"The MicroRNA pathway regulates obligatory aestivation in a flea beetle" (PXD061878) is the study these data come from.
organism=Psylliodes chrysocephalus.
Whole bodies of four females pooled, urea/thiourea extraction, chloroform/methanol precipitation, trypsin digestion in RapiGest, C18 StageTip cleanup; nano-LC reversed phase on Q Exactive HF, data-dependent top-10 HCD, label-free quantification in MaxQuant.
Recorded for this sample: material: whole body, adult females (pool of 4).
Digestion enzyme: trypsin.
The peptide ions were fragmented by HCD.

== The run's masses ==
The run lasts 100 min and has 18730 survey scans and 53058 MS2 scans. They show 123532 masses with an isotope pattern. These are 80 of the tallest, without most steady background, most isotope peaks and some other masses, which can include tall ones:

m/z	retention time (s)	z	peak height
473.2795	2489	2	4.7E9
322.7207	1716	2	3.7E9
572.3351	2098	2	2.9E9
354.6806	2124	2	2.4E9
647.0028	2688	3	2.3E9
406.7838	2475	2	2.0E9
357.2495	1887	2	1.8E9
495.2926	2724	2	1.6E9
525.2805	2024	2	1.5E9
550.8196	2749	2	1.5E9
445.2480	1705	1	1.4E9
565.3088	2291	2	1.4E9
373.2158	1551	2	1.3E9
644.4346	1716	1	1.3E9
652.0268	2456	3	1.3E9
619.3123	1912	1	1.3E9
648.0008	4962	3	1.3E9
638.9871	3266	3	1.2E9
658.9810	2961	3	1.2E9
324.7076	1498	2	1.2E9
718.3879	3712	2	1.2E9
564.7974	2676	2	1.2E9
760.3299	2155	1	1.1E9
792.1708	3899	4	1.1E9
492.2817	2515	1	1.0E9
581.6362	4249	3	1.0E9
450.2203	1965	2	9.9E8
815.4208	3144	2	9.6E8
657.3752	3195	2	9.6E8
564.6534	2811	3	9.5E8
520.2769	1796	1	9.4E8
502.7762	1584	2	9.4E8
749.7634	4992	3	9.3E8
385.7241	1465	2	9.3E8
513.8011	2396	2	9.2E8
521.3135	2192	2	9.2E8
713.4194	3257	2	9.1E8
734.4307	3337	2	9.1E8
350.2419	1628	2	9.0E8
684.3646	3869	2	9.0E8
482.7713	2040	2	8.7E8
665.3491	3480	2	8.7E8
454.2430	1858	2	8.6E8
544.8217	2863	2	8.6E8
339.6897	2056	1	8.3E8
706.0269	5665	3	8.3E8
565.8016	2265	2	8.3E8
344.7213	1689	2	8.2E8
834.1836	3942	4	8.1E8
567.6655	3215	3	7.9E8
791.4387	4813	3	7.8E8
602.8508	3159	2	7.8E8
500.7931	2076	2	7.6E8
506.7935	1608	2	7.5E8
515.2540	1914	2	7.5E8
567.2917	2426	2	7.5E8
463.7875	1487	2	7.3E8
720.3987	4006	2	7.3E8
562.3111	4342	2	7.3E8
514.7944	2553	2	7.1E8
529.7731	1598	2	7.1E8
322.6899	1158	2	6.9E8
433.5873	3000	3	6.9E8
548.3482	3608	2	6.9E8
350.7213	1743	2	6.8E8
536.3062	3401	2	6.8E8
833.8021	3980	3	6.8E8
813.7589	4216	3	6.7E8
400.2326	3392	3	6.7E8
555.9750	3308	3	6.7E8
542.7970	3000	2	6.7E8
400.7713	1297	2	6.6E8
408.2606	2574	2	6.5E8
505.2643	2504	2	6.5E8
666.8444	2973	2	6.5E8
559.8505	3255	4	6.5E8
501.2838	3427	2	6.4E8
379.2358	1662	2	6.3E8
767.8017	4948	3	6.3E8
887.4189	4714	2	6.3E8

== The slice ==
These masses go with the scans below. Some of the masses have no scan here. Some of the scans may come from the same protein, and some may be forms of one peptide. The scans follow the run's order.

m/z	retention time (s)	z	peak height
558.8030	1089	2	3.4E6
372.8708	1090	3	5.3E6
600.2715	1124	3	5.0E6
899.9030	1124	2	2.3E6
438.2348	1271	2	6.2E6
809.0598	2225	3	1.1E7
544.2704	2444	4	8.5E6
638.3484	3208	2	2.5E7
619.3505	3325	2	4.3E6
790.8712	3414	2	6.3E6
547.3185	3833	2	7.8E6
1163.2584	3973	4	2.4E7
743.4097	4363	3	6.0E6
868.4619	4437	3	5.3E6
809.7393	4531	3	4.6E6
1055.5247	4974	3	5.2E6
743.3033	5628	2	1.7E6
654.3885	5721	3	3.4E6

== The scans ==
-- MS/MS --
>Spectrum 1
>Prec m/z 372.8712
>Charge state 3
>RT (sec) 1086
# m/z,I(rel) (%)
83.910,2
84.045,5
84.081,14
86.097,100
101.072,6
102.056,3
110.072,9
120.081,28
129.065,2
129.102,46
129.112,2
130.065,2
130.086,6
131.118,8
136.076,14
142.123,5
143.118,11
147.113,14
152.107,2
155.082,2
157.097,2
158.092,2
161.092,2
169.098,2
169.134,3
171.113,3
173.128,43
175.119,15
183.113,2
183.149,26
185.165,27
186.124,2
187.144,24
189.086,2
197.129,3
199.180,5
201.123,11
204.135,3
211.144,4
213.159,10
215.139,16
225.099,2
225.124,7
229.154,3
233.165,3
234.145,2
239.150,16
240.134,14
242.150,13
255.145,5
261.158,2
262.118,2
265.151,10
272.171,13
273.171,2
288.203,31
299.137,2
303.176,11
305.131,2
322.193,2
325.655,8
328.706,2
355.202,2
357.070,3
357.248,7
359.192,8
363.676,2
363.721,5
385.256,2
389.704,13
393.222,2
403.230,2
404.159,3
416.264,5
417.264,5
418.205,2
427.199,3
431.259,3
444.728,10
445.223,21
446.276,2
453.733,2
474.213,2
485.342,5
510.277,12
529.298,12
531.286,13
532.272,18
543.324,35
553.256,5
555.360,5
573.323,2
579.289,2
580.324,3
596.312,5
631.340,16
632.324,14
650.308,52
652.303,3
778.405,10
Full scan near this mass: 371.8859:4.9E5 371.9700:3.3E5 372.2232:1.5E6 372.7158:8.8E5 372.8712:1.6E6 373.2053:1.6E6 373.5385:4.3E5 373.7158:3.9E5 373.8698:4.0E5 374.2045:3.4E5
Possible sequences:
#1 PLQKPC(cam)AFR | 99%
Source protein: cellulase (PSYICH_LOCUS15392, A0A9P0DB15)
Fragment matches: 86.097 (L/I immonium), 650.308 (y5), 120.081 (F immonium), 183.149 (a2), 445.223 (y7-17^2), 175.119 (y1), 84.081 (K-17 immonium), 389.704 (y6^2), 510.277 (y8^2), 778.405 (y6), 325.655 (y5^2), 101.072 (Q immonium), 84.045 (Q-17 immonium), 553.256 (y4), 211.144 (b2), 158.092 (y1-17), 393.222 (y3), 453.733 (y7^2), 129.112 (R immonium)

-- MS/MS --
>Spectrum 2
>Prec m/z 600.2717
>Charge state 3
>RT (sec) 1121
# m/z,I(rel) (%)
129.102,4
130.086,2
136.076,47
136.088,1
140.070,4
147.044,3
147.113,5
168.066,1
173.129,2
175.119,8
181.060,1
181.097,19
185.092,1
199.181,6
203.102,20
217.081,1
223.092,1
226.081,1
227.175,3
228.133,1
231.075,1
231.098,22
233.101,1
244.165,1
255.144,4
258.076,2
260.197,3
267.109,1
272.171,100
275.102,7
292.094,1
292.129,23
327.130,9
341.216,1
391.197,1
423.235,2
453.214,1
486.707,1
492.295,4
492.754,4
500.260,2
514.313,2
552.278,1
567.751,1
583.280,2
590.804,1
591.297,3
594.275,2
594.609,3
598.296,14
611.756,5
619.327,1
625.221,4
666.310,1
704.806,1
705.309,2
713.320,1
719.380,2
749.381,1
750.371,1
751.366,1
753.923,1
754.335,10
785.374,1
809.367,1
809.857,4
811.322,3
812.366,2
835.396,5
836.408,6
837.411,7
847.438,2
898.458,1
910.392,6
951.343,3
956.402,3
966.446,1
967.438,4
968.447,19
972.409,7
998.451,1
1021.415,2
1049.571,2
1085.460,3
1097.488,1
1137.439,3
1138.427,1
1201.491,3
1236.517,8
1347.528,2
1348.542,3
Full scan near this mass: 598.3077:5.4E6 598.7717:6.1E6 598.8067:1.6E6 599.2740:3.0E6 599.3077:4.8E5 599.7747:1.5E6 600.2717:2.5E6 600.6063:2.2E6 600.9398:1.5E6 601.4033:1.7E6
Possible sequences:
#1 YQVSVHENEDPNDPR | 99%
Source protein: Sodium/potassium-transporting ATPase subunit alpha (PSYICH_LOCUS10938, A0A9P0GD64)
Fragment matches: 272.171 (y2), 136.076 (Y immonium), 292.129 (b2), 598.296 (y5), 754.335 (y13^2), 327.130 (int(DPN)), 175.119 (y1), 275.102 (b2-17), 611.756 (y10^2), 255.144 (y2-17), 809.857 (y14-17^2), 1085.460 (y9), 956.402 (y8), 594.609 (precursor-18^3 M+1), 705.309 (y12^2 M+1), 423.235 (int(VSVH)), 594.275 (precursor-18^3), 267.109 (int(HE)), 713.320 (y6), 704.806 (y12^2), 228.133 (int(QV)), 809.367 (y14-18^2), 391.197 (b3)

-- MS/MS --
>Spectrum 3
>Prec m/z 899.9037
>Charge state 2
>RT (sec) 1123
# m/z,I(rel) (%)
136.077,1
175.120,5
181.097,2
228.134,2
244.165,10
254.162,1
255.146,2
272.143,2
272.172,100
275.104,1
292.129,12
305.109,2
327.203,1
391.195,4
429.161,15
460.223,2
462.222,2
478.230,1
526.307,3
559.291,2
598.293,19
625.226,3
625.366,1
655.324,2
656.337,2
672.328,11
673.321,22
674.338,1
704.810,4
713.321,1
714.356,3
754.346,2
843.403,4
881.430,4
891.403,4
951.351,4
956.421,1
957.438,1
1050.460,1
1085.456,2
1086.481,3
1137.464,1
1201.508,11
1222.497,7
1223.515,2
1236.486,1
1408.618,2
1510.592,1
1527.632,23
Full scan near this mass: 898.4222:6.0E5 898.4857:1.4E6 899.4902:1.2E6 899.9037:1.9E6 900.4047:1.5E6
The same neutral mass as scan 2, in a different charge state and at about the same time. Shared peaks include that scan's y1, y2, y5, y6, y8, y9, y12^2 and y13^2.
Possible sequences:
#1 YQVSVHENEDPNDPR | 99%
Source protein: Sodium/potassium-transporting ATPase subunit alpha (PSYICH_LOCUS10938, A0A9P0GD64)
Fragment matches: 272.172 (y2), 1527.632 (b13), 598.293 (y5), 292.129 (b2), 1201.508 (b10), 1222.497 (y10), 175.120 (y1), 391.195 (b3), 891.403 (precursor-17^2), 843.403 (b7), 704.810 (y12^2), 1086.481 (b9), 714.356 (b6), 1408.618 (y12), 559.291 (b5-18), 1085.456 (y9), 255.146 (y2-17), 460.223 (b4-18), 228.134 (int(QV)), 754.346 (y13^2), 136.077 (Y immonium), 713.321 (y6), 478.230 (b4), 956.421 (y8), 1510.592 (b13-17), 275.104 (b2-17), 254.162 (y2-18), 957.438 (b8)

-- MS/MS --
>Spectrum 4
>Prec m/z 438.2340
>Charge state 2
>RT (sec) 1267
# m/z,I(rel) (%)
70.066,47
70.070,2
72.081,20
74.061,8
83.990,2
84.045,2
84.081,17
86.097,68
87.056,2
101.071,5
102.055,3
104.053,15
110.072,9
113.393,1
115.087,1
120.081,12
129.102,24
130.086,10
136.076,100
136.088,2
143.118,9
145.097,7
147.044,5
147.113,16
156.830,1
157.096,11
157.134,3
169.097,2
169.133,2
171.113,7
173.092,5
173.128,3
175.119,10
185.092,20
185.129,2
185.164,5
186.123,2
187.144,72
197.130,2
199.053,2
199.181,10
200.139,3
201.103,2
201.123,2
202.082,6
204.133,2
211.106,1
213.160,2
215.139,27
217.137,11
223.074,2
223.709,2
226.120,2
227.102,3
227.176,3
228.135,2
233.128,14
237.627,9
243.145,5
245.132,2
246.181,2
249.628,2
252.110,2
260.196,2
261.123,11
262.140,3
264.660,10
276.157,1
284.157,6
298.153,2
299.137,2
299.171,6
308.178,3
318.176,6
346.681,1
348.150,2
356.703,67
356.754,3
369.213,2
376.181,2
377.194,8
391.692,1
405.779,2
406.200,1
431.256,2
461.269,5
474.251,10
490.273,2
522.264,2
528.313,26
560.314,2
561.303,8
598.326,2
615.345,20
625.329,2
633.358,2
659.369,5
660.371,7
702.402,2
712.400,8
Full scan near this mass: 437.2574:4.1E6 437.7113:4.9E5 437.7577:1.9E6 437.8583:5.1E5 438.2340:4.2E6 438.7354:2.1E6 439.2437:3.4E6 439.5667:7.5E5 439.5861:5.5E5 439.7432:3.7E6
Possible sequences:
#1 YPSPLNGK | 99%
Source protein: cellulase (PSYICH_LOCUS15392, A0A9P0DB15)
Fragment matches: 136.076 (Y immonium), 86.097 (L/I immonium), 356.703 (y7^2), 70.066 (P immonium), 528.313 (y5), 129.102 (y1-18), 185.092 (int(PS)), 615.345 (y6), 84.081 (K-17 immonium), 147.113 (y1), 233.128 (a2), 261.123 (b2), 157.096 (int(PS-28)), 130.086 (y1-17), 264.660 (y5^2), 712.400 (y7), 299.171 (y6-18^2), 318.176 (y3), 200.139 (int(LN-28)), 308.178 (y6^2), 186.123 (y2-18), 228.135 (int(LN)), 348.150 (b3), 598.326 (y6-17), 204.133 (y2), 431.256 (y4), 87.056 (N immonium)

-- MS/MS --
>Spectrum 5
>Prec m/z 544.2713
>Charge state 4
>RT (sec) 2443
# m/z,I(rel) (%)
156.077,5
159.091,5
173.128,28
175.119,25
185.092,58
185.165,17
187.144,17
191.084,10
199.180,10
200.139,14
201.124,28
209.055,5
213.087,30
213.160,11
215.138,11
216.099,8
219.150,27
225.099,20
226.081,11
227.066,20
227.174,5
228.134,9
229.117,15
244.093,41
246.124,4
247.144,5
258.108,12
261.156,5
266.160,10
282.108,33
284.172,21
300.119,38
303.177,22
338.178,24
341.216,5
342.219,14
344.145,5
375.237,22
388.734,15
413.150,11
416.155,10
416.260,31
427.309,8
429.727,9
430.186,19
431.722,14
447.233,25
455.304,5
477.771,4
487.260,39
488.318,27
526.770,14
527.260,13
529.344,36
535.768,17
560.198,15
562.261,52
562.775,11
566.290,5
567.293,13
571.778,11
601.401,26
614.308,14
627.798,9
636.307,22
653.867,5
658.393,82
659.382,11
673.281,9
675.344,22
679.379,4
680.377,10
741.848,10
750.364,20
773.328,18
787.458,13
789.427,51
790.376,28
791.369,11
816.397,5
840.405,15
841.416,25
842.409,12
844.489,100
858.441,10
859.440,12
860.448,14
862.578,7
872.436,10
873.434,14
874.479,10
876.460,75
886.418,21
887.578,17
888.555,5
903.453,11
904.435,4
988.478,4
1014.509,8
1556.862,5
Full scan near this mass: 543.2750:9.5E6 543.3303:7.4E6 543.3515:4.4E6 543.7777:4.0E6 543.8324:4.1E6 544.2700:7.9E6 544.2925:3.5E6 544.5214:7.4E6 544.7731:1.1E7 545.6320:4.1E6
Possible sequences:
#1 KADDLDDLKQELDIDYHK | 99%
Source protein: Sodium/potassium-transporting ATPase subunit alpha (PSYICH_LOCUS10938, A0A9P0GD64)
Fragment matches: 562.261 (y4), 790.376 (y6), 447.233 (y3), 338.178 (y5^2), 675.344 (y5), 636.307 (b11^2), 886.418 (b8), 284.172 (y2), 750.364 (b13^2), 773.328 (b7), 200.139 (b2), 903.453 (y7), 562.775 (b10-18^2), 741.848 (b13-17^2), 266.160 (y2-18), 627.798 (b11-17^2), 1014.509 (b9), 816.397 (y13^2)

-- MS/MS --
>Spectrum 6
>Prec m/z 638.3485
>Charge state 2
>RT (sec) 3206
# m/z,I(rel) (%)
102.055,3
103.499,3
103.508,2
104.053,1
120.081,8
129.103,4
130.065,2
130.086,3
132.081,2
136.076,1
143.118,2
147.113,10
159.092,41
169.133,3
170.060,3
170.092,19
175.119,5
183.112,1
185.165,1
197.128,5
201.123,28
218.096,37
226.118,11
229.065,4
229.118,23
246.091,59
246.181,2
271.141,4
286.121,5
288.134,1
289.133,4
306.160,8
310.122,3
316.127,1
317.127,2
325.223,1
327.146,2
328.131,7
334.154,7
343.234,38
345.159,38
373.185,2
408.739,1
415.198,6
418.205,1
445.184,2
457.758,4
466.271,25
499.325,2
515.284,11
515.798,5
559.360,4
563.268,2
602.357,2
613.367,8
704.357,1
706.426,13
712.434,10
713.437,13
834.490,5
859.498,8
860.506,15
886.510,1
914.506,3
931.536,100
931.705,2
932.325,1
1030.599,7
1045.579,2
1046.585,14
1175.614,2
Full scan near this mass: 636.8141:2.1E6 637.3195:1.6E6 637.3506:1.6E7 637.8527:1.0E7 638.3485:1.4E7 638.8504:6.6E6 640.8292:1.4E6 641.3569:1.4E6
Possible sequences:
#1 NMVPQFATVLR | 99%
Source protein: Sodium/potassium-transporting ATPase subunit alpha (PSYICH_LOCUS10938, A0A9P0GD64)
Fragment matches: 931.536 (y8), 246.091 (b2), 345.159 (b3), 218.096 (a2), 201.123 (int(TV)), 466.271 (y8^2), 706.426 (y6), 226.118 (int(PQ)), 120.081 (F immonium), 328.131 (b3-17), 1030.599 (y9), 175.119 (y1), 834.490 (y7), 197.128 (int(VP)), 559.360 (y5), 229.065 (b2-17), 457.758 (y8-17^2), 169.133 (int(VP-28)), 914.506 (y8-17), 373.185 (int(PQF)), 327.146 (b3-18), 104.053 (M immonium), 408.739 (y7-18^2), 183.112 (int(TV-18))
Probable second peptide in the scan: VEWFVNGVPVK (2+), giving 147.113 (y1), 229.118 (b2), 246.181 (y2), 343.234 (y3), 415.198 (b3), 499.325 (y5), 613.367 (y6), 712.434 (y7), 859.498 (y8), 1045.579 (y9)

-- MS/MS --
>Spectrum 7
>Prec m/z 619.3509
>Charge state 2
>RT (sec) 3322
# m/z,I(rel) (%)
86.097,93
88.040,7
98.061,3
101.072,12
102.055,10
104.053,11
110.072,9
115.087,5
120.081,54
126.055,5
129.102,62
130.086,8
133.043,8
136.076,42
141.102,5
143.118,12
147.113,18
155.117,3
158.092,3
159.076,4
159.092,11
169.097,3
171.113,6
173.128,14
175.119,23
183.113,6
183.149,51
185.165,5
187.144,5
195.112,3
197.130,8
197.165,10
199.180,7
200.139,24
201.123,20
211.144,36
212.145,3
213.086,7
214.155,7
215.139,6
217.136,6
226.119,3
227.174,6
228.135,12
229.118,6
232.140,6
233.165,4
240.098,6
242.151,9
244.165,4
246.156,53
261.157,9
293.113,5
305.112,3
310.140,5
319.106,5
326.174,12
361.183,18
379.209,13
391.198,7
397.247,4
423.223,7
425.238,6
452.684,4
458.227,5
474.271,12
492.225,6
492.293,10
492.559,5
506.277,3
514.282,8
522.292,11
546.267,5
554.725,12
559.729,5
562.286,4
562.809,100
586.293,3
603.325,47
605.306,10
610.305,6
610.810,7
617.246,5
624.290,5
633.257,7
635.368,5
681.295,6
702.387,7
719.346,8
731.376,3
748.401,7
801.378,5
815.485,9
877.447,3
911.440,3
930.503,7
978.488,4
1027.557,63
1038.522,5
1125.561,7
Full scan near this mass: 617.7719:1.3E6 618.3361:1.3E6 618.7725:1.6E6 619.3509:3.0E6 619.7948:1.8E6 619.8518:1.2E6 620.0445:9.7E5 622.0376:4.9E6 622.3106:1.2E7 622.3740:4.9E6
Possible sequences:
#1 LPPDLVPPSFR | 99%
Source protein: Intersectin-1 (PSYICH_LOCUS11830, A0A9P0GKQ5)
Fragment matches: 562.809 (y10^2), 86.097 (L/I immonium), 1027.557 (y9), 120.081 (F immonium), 183.149 (a2), 603.325 (y5), 211.144 (b2), 175.119 (y1), 201.123 (int(DL-28)), 326.174 (int(PDL)), 522.292 (int(PPDLV)), 815.485 (y7), 514.282 (y9^2), 197.130 (int(VP)), 88.040 (D immonium), 702.387 (y6), 213.086 (int(PD)), 423.223 (b4), 930.503 (y8), 229.118 (int(DL)), 425.238 (int(PDLV)), 310.140 (int(PPD)), 195.112 (int(PP)), 506.277 (y4), 212.145 (b2 M+1), 586.293 (y5-17), 158.092 (y1-17)

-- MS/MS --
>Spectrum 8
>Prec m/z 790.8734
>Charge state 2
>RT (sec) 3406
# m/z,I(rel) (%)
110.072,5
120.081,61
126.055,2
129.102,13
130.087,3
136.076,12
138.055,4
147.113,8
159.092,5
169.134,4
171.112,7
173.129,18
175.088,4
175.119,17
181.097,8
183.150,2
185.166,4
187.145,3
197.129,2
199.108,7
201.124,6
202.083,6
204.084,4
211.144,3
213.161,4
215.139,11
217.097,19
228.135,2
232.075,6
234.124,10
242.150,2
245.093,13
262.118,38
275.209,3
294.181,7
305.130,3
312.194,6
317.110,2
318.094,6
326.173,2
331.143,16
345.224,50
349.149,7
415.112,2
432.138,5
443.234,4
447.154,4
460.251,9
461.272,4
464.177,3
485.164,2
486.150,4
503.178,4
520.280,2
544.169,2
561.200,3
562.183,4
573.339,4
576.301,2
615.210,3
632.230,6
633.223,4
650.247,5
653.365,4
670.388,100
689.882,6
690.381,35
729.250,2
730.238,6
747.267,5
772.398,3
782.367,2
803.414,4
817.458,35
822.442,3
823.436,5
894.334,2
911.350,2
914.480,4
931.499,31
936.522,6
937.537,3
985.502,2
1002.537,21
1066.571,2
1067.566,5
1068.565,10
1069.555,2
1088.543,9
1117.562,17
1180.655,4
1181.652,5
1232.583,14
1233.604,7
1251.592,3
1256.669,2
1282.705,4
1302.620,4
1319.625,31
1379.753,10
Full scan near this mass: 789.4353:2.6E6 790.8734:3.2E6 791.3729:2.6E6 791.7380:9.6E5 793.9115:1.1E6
Possible sequences:
#1 FNSDDANFPLDGLR | 99%
Source protein: Sodium/potassium-transporting ATPase subunit alpha (PSYICH_LOCUS10938, A0A9P0GD64)
Fragment matches: 670.388 (y6), 120.081 (F immonium), 345.224 (y3), 262.118 (b2), 817.458 (y7), 1319.625 (y12), 931.499 (y8), 1002.537 (y9), 175.119 (y1), 1117.562 (y10), 331.143 (b3-18), 1232.583 (y11), 245.093 (b2-17), 234.124 (a2), 460.251 (y4), 171.112 (int(GL)), 349.149 (b3), 632.230 (b6-18), 318.094 (int(SDD)), 202.083 (int(NS)), 432.138 (int(NSDD)), 650.247 (b6), 914.480 (y8-17), 653.365 (y6-17), 447.154 (b4-17), 562.183 (b5-17), 573.339 (y5), 464.177 (b4), 211.144 (int(PL)), 894.334 (b8-17), 911.350 (b8), 317.110 (int(NSD)), 183.150 (int(PL-28)), 326.173 (int(PLD)), 985.502 (y9-17)

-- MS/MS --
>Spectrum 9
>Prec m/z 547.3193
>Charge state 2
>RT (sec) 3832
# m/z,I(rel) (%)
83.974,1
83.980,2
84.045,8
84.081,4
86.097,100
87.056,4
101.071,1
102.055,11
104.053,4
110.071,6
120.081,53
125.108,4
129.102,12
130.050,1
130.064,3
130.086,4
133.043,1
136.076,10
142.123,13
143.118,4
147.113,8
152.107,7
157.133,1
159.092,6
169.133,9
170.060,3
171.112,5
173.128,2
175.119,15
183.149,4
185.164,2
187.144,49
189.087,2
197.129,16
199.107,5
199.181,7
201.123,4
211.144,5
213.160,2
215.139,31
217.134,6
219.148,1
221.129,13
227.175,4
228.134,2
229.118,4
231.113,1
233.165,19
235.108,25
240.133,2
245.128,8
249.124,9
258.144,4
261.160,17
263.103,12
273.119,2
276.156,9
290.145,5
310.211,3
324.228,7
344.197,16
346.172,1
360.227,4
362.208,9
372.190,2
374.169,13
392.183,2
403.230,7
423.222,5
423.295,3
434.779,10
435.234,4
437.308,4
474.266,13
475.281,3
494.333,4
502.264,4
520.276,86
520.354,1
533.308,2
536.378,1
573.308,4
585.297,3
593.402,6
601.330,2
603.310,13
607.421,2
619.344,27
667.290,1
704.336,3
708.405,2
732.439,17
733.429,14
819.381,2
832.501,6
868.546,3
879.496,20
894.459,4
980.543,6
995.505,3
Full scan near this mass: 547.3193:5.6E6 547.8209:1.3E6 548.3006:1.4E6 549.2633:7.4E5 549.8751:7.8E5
Possible sequences:
#1 LTFLVPFEK | 99%
Source protein: Lipid droplet-regulating VLDL assembly factor AUP1 (PSYICH_LOCUS15192, A0A9P0DBC6)
Fragment matches: 86.097 (L/I immonium), 520.276 (y4), 120.081 (F immonium), 187.144 (a2), 215.139 (b2), 619.344 (y5), 879.496 (y7), 233.165 (int(FL-28)), 261.160 (int(FL)), 344.197 (b3-18), 197.129 (b2-18), 221.129 (int(TF-28)), 374.169 (int(PFE)), 129.102 (y1-18), 102.055 (E immonium), 362.208 (b3), 249.124 (int(TF)), 276.156 (y2), 147.113 (y1), 245.128 (int(PF)), 84.045 (E-18 immonium), 980.543 (y8), 217.134 (int(PF-28)), 423.222 (y3), 258.144 (y2-18), 84.081 (K-17 immonium), 130.086 (y1-17), 502.264 (y4-18), 360.227 (int(FLV)), 310.211 (int(LVP)), 185.164 (int(LV-28)), 601.330 (y5-18), 213.160 (int(LV)), 231.113 (int(TF-18))

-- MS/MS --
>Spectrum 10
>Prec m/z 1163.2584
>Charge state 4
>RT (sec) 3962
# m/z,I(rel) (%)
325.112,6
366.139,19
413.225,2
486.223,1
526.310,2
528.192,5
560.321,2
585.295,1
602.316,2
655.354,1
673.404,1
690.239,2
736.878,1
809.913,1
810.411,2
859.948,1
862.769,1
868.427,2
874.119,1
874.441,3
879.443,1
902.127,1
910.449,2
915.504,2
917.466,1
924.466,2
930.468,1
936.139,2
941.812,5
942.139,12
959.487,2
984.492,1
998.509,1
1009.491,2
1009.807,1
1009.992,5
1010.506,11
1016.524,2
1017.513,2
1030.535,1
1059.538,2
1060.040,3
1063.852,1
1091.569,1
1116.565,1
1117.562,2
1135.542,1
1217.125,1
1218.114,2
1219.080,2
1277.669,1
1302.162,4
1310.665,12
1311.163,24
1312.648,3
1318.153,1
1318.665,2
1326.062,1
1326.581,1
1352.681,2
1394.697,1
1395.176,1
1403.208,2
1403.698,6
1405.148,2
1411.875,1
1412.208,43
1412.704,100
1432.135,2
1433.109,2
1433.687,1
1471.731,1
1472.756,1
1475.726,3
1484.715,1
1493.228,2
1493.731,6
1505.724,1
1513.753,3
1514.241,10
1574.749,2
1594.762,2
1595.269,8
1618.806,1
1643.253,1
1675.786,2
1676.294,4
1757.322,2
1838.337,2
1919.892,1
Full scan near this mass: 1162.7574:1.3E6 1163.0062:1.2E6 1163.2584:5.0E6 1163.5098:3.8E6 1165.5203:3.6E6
Possible sequences: unidentified

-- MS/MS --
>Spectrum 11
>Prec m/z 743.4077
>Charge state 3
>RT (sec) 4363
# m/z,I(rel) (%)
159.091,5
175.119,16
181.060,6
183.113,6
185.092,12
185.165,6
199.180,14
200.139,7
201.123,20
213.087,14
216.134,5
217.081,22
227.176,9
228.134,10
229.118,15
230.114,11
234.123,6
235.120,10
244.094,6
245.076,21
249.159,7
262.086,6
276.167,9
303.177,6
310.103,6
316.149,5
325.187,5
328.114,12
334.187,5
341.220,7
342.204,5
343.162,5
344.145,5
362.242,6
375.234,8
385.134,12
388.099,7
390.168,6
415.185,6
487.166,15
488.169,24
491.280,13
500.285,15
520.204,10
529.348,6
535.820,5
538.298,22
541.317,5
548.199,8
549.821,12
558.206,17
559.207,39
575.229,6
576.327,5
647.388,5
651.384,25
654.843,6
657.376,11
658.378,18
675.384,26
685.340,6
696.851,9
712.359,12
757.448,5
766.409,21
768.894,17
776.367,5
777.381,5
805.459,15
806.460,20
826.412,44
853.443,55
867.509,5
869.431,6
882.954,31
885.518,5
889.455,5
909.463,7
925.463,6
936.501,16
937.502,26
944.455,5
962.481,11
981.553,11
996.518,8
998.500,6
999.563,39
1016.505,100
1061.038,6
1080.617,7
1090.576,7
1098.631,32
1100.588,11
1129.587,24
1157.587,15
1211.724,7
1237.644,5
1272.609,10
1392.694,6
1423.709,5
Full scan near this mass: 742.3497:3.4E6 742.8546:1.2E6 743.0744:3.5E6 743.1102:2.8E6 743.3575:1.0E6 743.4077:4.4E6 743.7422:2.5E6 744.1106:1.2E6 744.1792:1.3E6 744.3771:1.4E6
Possible sequences:
#1 EVLPHVPLNVIYSDLYVTR via the M+1 peak | 99%
Source protein: Lipid droplet-regulating VLDL assembly factor AUP1 (PSYICH_LOCUS15192, A0A9P0DBC6)
Fragment matches: 1016.505 (y8), 853.443 (y7), 999.563 (b9), 1098.631 (b10), 675.384 (b6), 651.384 (y5), 1129.587 (y9), 538.298 (y4), 766.409 (y6), 201.123 (a2), 658.378 (b6-18 M+1), 175.119 (y1), 229.118 (b2), 500.285 (b9^2), 491.280 (b9-18^2), 549.821 (b10^2), 657.376 (b6-18), 981.553 (b9-18), 276.167 (y2), 375.234 (y3), 1211.724 (b11), 1080.617 (b10-18), 998.500 (y8-18), 867.509 (b8-18), 334.187 (int(PHV)), 342.204 (b3), 316.149 (int(SDL)), 647.388 (a6), 885.518 (b8), 325.187 (int(PLN))

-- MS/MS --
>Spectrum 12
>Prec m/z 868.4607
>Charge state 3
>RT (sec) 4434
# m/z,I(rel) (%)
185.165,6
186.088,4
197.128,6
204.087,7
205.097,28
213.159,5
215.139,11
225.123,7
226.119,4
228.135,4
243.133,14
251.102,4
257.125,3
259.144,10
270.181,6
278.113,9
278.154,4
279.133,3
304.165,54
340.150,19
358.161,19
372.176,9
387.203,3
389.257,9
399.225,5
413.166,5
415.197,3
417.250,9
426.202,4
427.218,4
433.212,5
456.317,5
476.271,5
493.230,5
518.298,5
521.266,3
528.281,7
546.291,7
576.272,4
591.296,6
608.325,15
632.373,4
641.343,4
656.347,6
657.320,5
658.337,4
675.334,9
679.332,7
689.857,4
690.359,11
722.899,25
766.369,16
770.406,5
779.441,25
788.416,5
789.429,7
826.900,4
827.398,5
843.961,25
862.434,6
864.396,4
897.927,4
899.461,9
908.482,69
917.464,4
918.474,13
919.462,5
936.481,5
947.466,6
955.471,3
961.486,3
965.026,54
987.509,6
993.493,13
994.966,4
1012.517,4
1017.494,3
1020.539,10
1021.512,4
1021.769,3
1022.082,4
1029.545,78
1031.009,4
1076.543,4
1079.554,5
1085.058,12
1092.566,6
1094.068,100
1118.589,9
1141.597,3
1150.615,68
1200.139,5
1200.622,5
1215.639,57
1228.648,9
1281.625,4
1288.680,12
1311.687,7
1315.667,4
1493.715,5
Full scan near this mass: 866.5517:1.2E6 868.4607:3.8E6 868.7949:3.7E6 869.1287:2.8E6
Possible sequences:
#1 FGVLEEIEEIRPVVGGISGTGTTSR | 99%
Source protein: cellulase (PSYICH_LOCUS15392, A0A9P0DB15)
Fragment matches: 1094.068 (y21^2), 1029.545 (y20^2), 908.482 (y18^2), 1150.615 (y22^2), 304.165 (b3), 965.026 (y19^2), 205.097 (b2), 843.961 (y17^2), 722.899 (y15^2), 779.441 (y16^2), 766.369 (y8), 243.133 (int(LE)), 993.493 (y11), 918.474 (y10-18), 1085.058 (y21-18^2), 1288.680 (y14), 215.139 (int(LE-28)), 1020.539 (y20-18^2), 1228.648 (y24^2), 899.461 (b8-18), 675.334 (b6), 372.176 (int(LEE)), 389.257 (a4), 417.250 (b4), 679.332 (y7), 546.291 (b5), 528.281 (b5-18), 225.123 (int(LE-18)), 1092.566 (y12), 185.165 (int(VL-28)), 197.128 (int(PV)), 862.434 (y9-17), 270.181 (int(GVL)), 518.298 (a5), 919.462 (y10-17), 399.225 (int(GVLE)), 1200.139 (y23^2), 770.406 (b7-18), 936.481 (y10), 788.416 (b7), 213.159 (int(VL)), 657.320 (b6-18), 658.337 (b11^2), 228.135 (int(GGI)), 917.464 (b8), 521.266 (y5)

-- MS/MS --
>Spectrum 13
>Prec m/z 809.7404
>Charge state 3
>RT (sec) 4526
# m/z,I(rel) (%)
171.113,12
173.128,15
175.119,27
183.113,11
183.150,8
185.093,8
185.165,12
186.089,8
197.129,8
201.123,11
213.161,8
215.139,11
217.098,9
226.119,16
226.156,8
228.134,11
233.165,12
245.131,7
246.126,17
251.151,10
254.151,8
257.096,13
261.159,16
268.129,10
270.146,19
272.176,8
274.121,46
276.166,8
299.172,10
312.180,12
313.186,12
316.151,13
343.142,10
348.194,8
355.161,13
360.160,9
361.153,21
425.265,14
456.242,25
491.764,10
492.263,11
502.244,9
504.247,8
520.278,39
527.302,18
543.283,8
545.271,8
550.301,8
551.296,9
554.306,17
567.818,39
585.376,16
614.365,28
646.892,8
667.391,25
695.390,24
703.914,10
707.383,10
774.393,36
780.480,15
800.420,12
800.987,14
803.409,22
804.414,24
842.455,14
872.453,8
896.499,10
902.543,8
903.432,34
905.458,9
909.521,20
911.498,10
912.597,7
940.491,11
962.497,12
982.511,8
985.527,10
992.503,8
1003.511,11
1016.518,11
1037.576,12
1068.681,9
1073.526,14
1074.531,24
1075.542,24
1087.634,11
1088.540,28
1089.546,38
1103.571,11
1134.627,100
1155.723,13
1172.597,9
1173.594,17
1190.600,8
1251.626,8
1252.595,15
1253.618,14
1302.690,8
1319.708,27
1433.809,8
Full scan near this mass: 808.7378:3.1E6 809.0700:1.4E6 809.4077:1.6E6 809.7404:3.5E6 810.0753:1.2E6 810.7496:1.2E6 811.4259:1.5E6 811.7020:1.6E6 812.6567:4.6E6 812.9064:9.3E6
Possible sequences:
#1 LC(cam)SWSLDMLGQPQEILELHR via the M+2 peak | 99%
Source protein: Cytoplasmic dynein 1 intermediate chain (PSYICH_LOCUS11928, A0A9P0CZT1)
Fragment matches: 1134.627 (y9), 274.121 (b2), 567.818 (y9^2), 1319.708 (y11), 175.119 (y1), 667.391 (y5), 361.153 (b3), 909.521 (y7), 554.306 (y4), 246.126 (a2), 780.480 (y6), 425.265 (y3), 316.151 (int(SLD)), 355.161 (int(PQE)), 312.180 (y2), 1037.576 (y8), 343.142 (b3-18), 299.172 (int(LGQ)), 360.160 (int(LDM)), 1302.690 (y11-17)

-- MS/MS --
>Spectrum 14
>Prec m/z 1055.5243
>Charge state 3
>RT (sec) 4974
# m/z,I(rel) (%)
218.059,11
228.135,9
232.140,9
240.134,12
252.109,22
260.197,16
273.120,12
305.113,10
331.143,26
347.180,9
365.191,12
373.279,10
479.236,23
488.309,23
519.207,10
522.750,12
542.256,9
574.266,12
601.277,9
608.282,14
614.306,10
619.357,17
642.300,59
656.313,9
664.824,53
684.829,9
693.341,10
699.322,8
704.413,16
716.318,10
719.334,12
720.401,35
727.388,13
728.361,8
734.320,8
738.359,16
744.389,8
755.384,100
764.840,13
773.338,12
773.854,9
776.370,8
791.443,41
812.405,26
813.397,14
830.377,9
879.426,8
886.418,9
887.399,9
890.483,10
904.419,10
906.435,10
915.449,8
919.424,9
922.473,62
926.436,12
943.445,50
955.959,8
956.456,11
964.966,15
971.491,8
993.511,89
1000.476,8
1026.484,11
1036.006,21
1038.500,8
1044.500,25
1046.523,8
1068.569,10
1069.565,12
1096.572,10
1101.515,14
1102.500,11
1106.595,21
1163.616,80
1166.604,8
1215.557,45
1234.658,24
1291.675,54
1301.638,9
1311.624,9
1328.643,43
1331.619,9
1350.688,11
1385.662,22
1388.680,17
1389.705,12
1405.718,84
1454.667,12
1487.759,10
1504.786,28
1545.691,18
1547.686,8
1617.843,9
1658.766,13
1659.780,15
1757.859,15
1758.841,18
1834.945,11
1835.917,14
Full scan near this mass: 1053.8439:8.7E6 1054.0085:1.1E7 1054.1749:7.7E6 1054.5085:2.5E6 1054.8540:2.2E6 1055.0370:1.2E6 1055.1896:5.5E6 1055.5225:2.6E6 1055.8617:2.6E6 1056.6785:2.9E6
Possible sequences: no confident match

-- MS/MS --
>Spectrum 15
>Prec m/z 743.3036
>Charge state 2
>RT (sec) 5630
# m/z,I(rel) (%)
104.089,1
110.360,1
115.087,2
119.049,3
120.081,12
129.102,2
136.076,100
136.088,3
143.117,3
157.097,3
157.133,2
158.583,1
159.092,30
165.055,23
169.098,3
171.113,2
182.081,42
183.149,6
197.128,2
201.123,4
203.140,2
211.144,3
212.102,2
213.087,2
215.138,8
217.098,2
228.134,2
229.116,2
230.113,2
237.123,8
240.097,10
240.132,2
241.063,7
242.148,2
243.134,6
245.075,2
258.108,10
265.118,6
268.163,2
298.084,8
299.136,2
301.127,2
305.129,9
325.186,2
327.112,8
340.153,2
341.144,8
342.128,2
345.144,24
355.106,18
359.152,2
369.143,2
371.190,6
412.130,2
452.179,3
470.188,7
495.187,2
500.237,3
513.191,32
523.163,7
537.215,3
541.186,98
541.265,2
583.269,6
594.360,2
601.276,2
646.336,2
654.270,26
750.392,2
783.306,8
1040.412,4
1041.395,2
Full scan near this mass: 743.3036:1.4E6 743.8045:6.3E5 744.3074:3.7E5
Possible sequences:
#1 C(pyrocam)PGGWLEQETYY | 75%
Source protein: Sodium/potassium-transporting ATPase subunit alpha (PSYICH_LOCUS10938, A0A9P0GD64), if the peptide is right
Fragment matches: 136.076 (Y immonium), 541.186 (b5), 182.081 (y1), 513.191 (a5), 159.092 (W immonium), 654.270 (b6), 345.144 (y2), 355.106 (b4), 258.108 (int(EQ)), 240.097 (int(EQ-18)), 215.138 (int(LE-28)), 298.084 (b3), 237.123 (int(TY-28)), 783.306 (b7), 327.112 (a4), 241.063 (b2), 265.118 (int(TY)), 243.134 (int(LE)), 371.190 (int(LEQ)), 1040.412 (b9), 500.237 (int(LEQE)), 301.127 (int(GGW)), 212.102 (int(PGG)), 230.113 (int(EQ-28))

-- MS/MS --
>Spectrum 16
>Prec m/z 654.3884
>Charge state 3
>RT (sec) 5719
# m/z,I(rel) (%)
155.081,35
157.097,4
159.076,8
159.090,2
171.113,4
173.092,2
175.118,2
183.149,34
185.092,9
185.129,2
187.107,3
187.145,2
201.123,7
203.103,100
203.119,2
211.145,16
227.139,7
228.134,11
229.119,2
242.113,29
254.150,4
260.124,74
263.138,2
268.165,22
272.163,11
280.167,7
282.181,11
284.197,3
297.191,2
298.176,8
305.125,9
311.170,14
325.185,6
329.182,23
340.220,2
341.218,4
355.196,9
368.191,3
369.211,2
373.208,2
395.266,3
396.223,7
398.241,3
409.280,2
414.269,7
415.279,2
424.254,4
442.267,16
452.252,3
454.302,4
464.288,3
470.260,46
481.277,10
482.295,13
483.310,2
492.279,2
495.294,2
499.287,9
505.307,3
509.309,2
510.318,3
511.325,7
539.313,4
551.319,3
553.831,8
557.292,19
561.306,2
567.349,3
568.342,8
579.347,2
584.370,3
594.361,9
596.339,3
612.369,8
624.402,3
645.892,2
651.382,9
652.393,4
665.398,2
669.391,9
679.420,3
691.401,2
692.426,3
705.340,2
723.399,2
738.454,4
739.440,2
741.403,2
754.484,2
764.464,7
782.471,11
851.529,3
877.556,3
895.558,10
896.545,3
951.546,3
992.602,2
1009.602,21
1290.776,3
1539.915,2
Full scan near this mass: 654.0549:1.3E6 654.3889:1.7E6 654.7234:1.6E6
Possible sequences: no confident match

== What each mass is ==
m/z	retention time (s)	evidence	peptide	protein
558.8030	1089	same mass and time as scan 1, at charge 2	PLQKPC(cam)AFR	cellulase (A0A9P0DB15)
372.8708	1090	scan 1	PLQKPC(cam)AFR	cellulase (A0A9P0DB15)
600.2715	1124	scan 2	YQVSVHENEDPNDPR	Sodium/potassium-transporting ATPase subunit alpha (A0A9P0GD64)
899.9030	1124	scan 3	YQVSVHENEDPNDPR	Sodium/potassium-transporting ATPase subunit alpha (A0A9P0GD64)
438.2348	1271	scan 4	YPSPLNGK	cellulase (A0A9P0DB15)
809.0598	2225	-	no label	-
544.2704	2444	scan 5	KADDLDDLKQELDIDYHK	Sodium/potassium-transporting ATPase subunit alpha (A0A9P0GD64)
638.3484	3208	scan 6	NMVPQFATVLR	Sodium/potassium-transporting ATPase subunit alpha (A0A9P0GD64)
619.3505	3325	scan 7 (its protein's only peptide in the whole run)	LPPDLVPPSFR	Intersectin-1 (A0A9P0GKQ5) (rests on one peptide)
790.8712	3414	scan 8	FNSDDANFPLDGLR	Sodium/potassium-transporting ATPase subunit alpha (A0A9P0GD64)
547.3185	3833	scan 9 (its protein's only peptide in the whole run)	LTFLVPFEK	Lipid droplet-regulating VLDL assembly factor AUP1 (A0A9P0DBC6) (rests on one peptide)
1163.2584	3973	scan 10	no label	-
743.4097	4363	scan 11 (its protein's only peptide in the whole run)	EVLPHVPLNVIYSDLYVTR via the M+1 peak	Lipid droplet-regulating VLDL assembly factor AUP1 (A0A9P0DBC6) (rests on one peptide)
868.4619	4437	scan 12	FGVLEEIEEIRPVVGGISGTGTTSR	cellulase (A0A9P0DB15)
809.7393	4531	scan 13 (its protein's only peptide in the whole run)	LC(cam)SWSLDMLGQPQEILELHR via the M+2 peak	Cytoplasmic dynein 1 intermediate chain (A0A9P0CZT1) (rests on one peptide)
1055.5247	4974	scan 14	no label	-
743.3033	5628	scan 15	C(pyrocam)PGGWLEQETYY (uncertain)	Sodium/potassium-transporting ATPase subunit alpha (A0A9P0GD64), if the peptide is right
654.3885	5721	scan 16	no label	-

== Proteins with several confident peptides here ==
- Scans 1, 4 and 12: 3 peptides of cellulase (PSYICH_LOCUS15392, A0A9P0DB15). These scans cover residues 18-42, 132-139 and 206-214 of its 248 residues.
- Scans 2, 3, 5, 6 and 8: 4 peptides of Sodium/potassium-transporting ATPase subunit alpha (PSYICH_LOCUS10938, A0A9P0GD64). These scans cover residues 48-65, 183-193, 508-522 and 591-604 of its 1043 residues. Scan 15 may belong here too.
- Scans 9 and 11: 2 peptides of Lipid droplet-regulating VLDL assembly factor AUP1 (PSYICH_LOCUS15192, A0A9P0DBC6). These scans cover residues 220-228 and 297-315 of its 412 residues.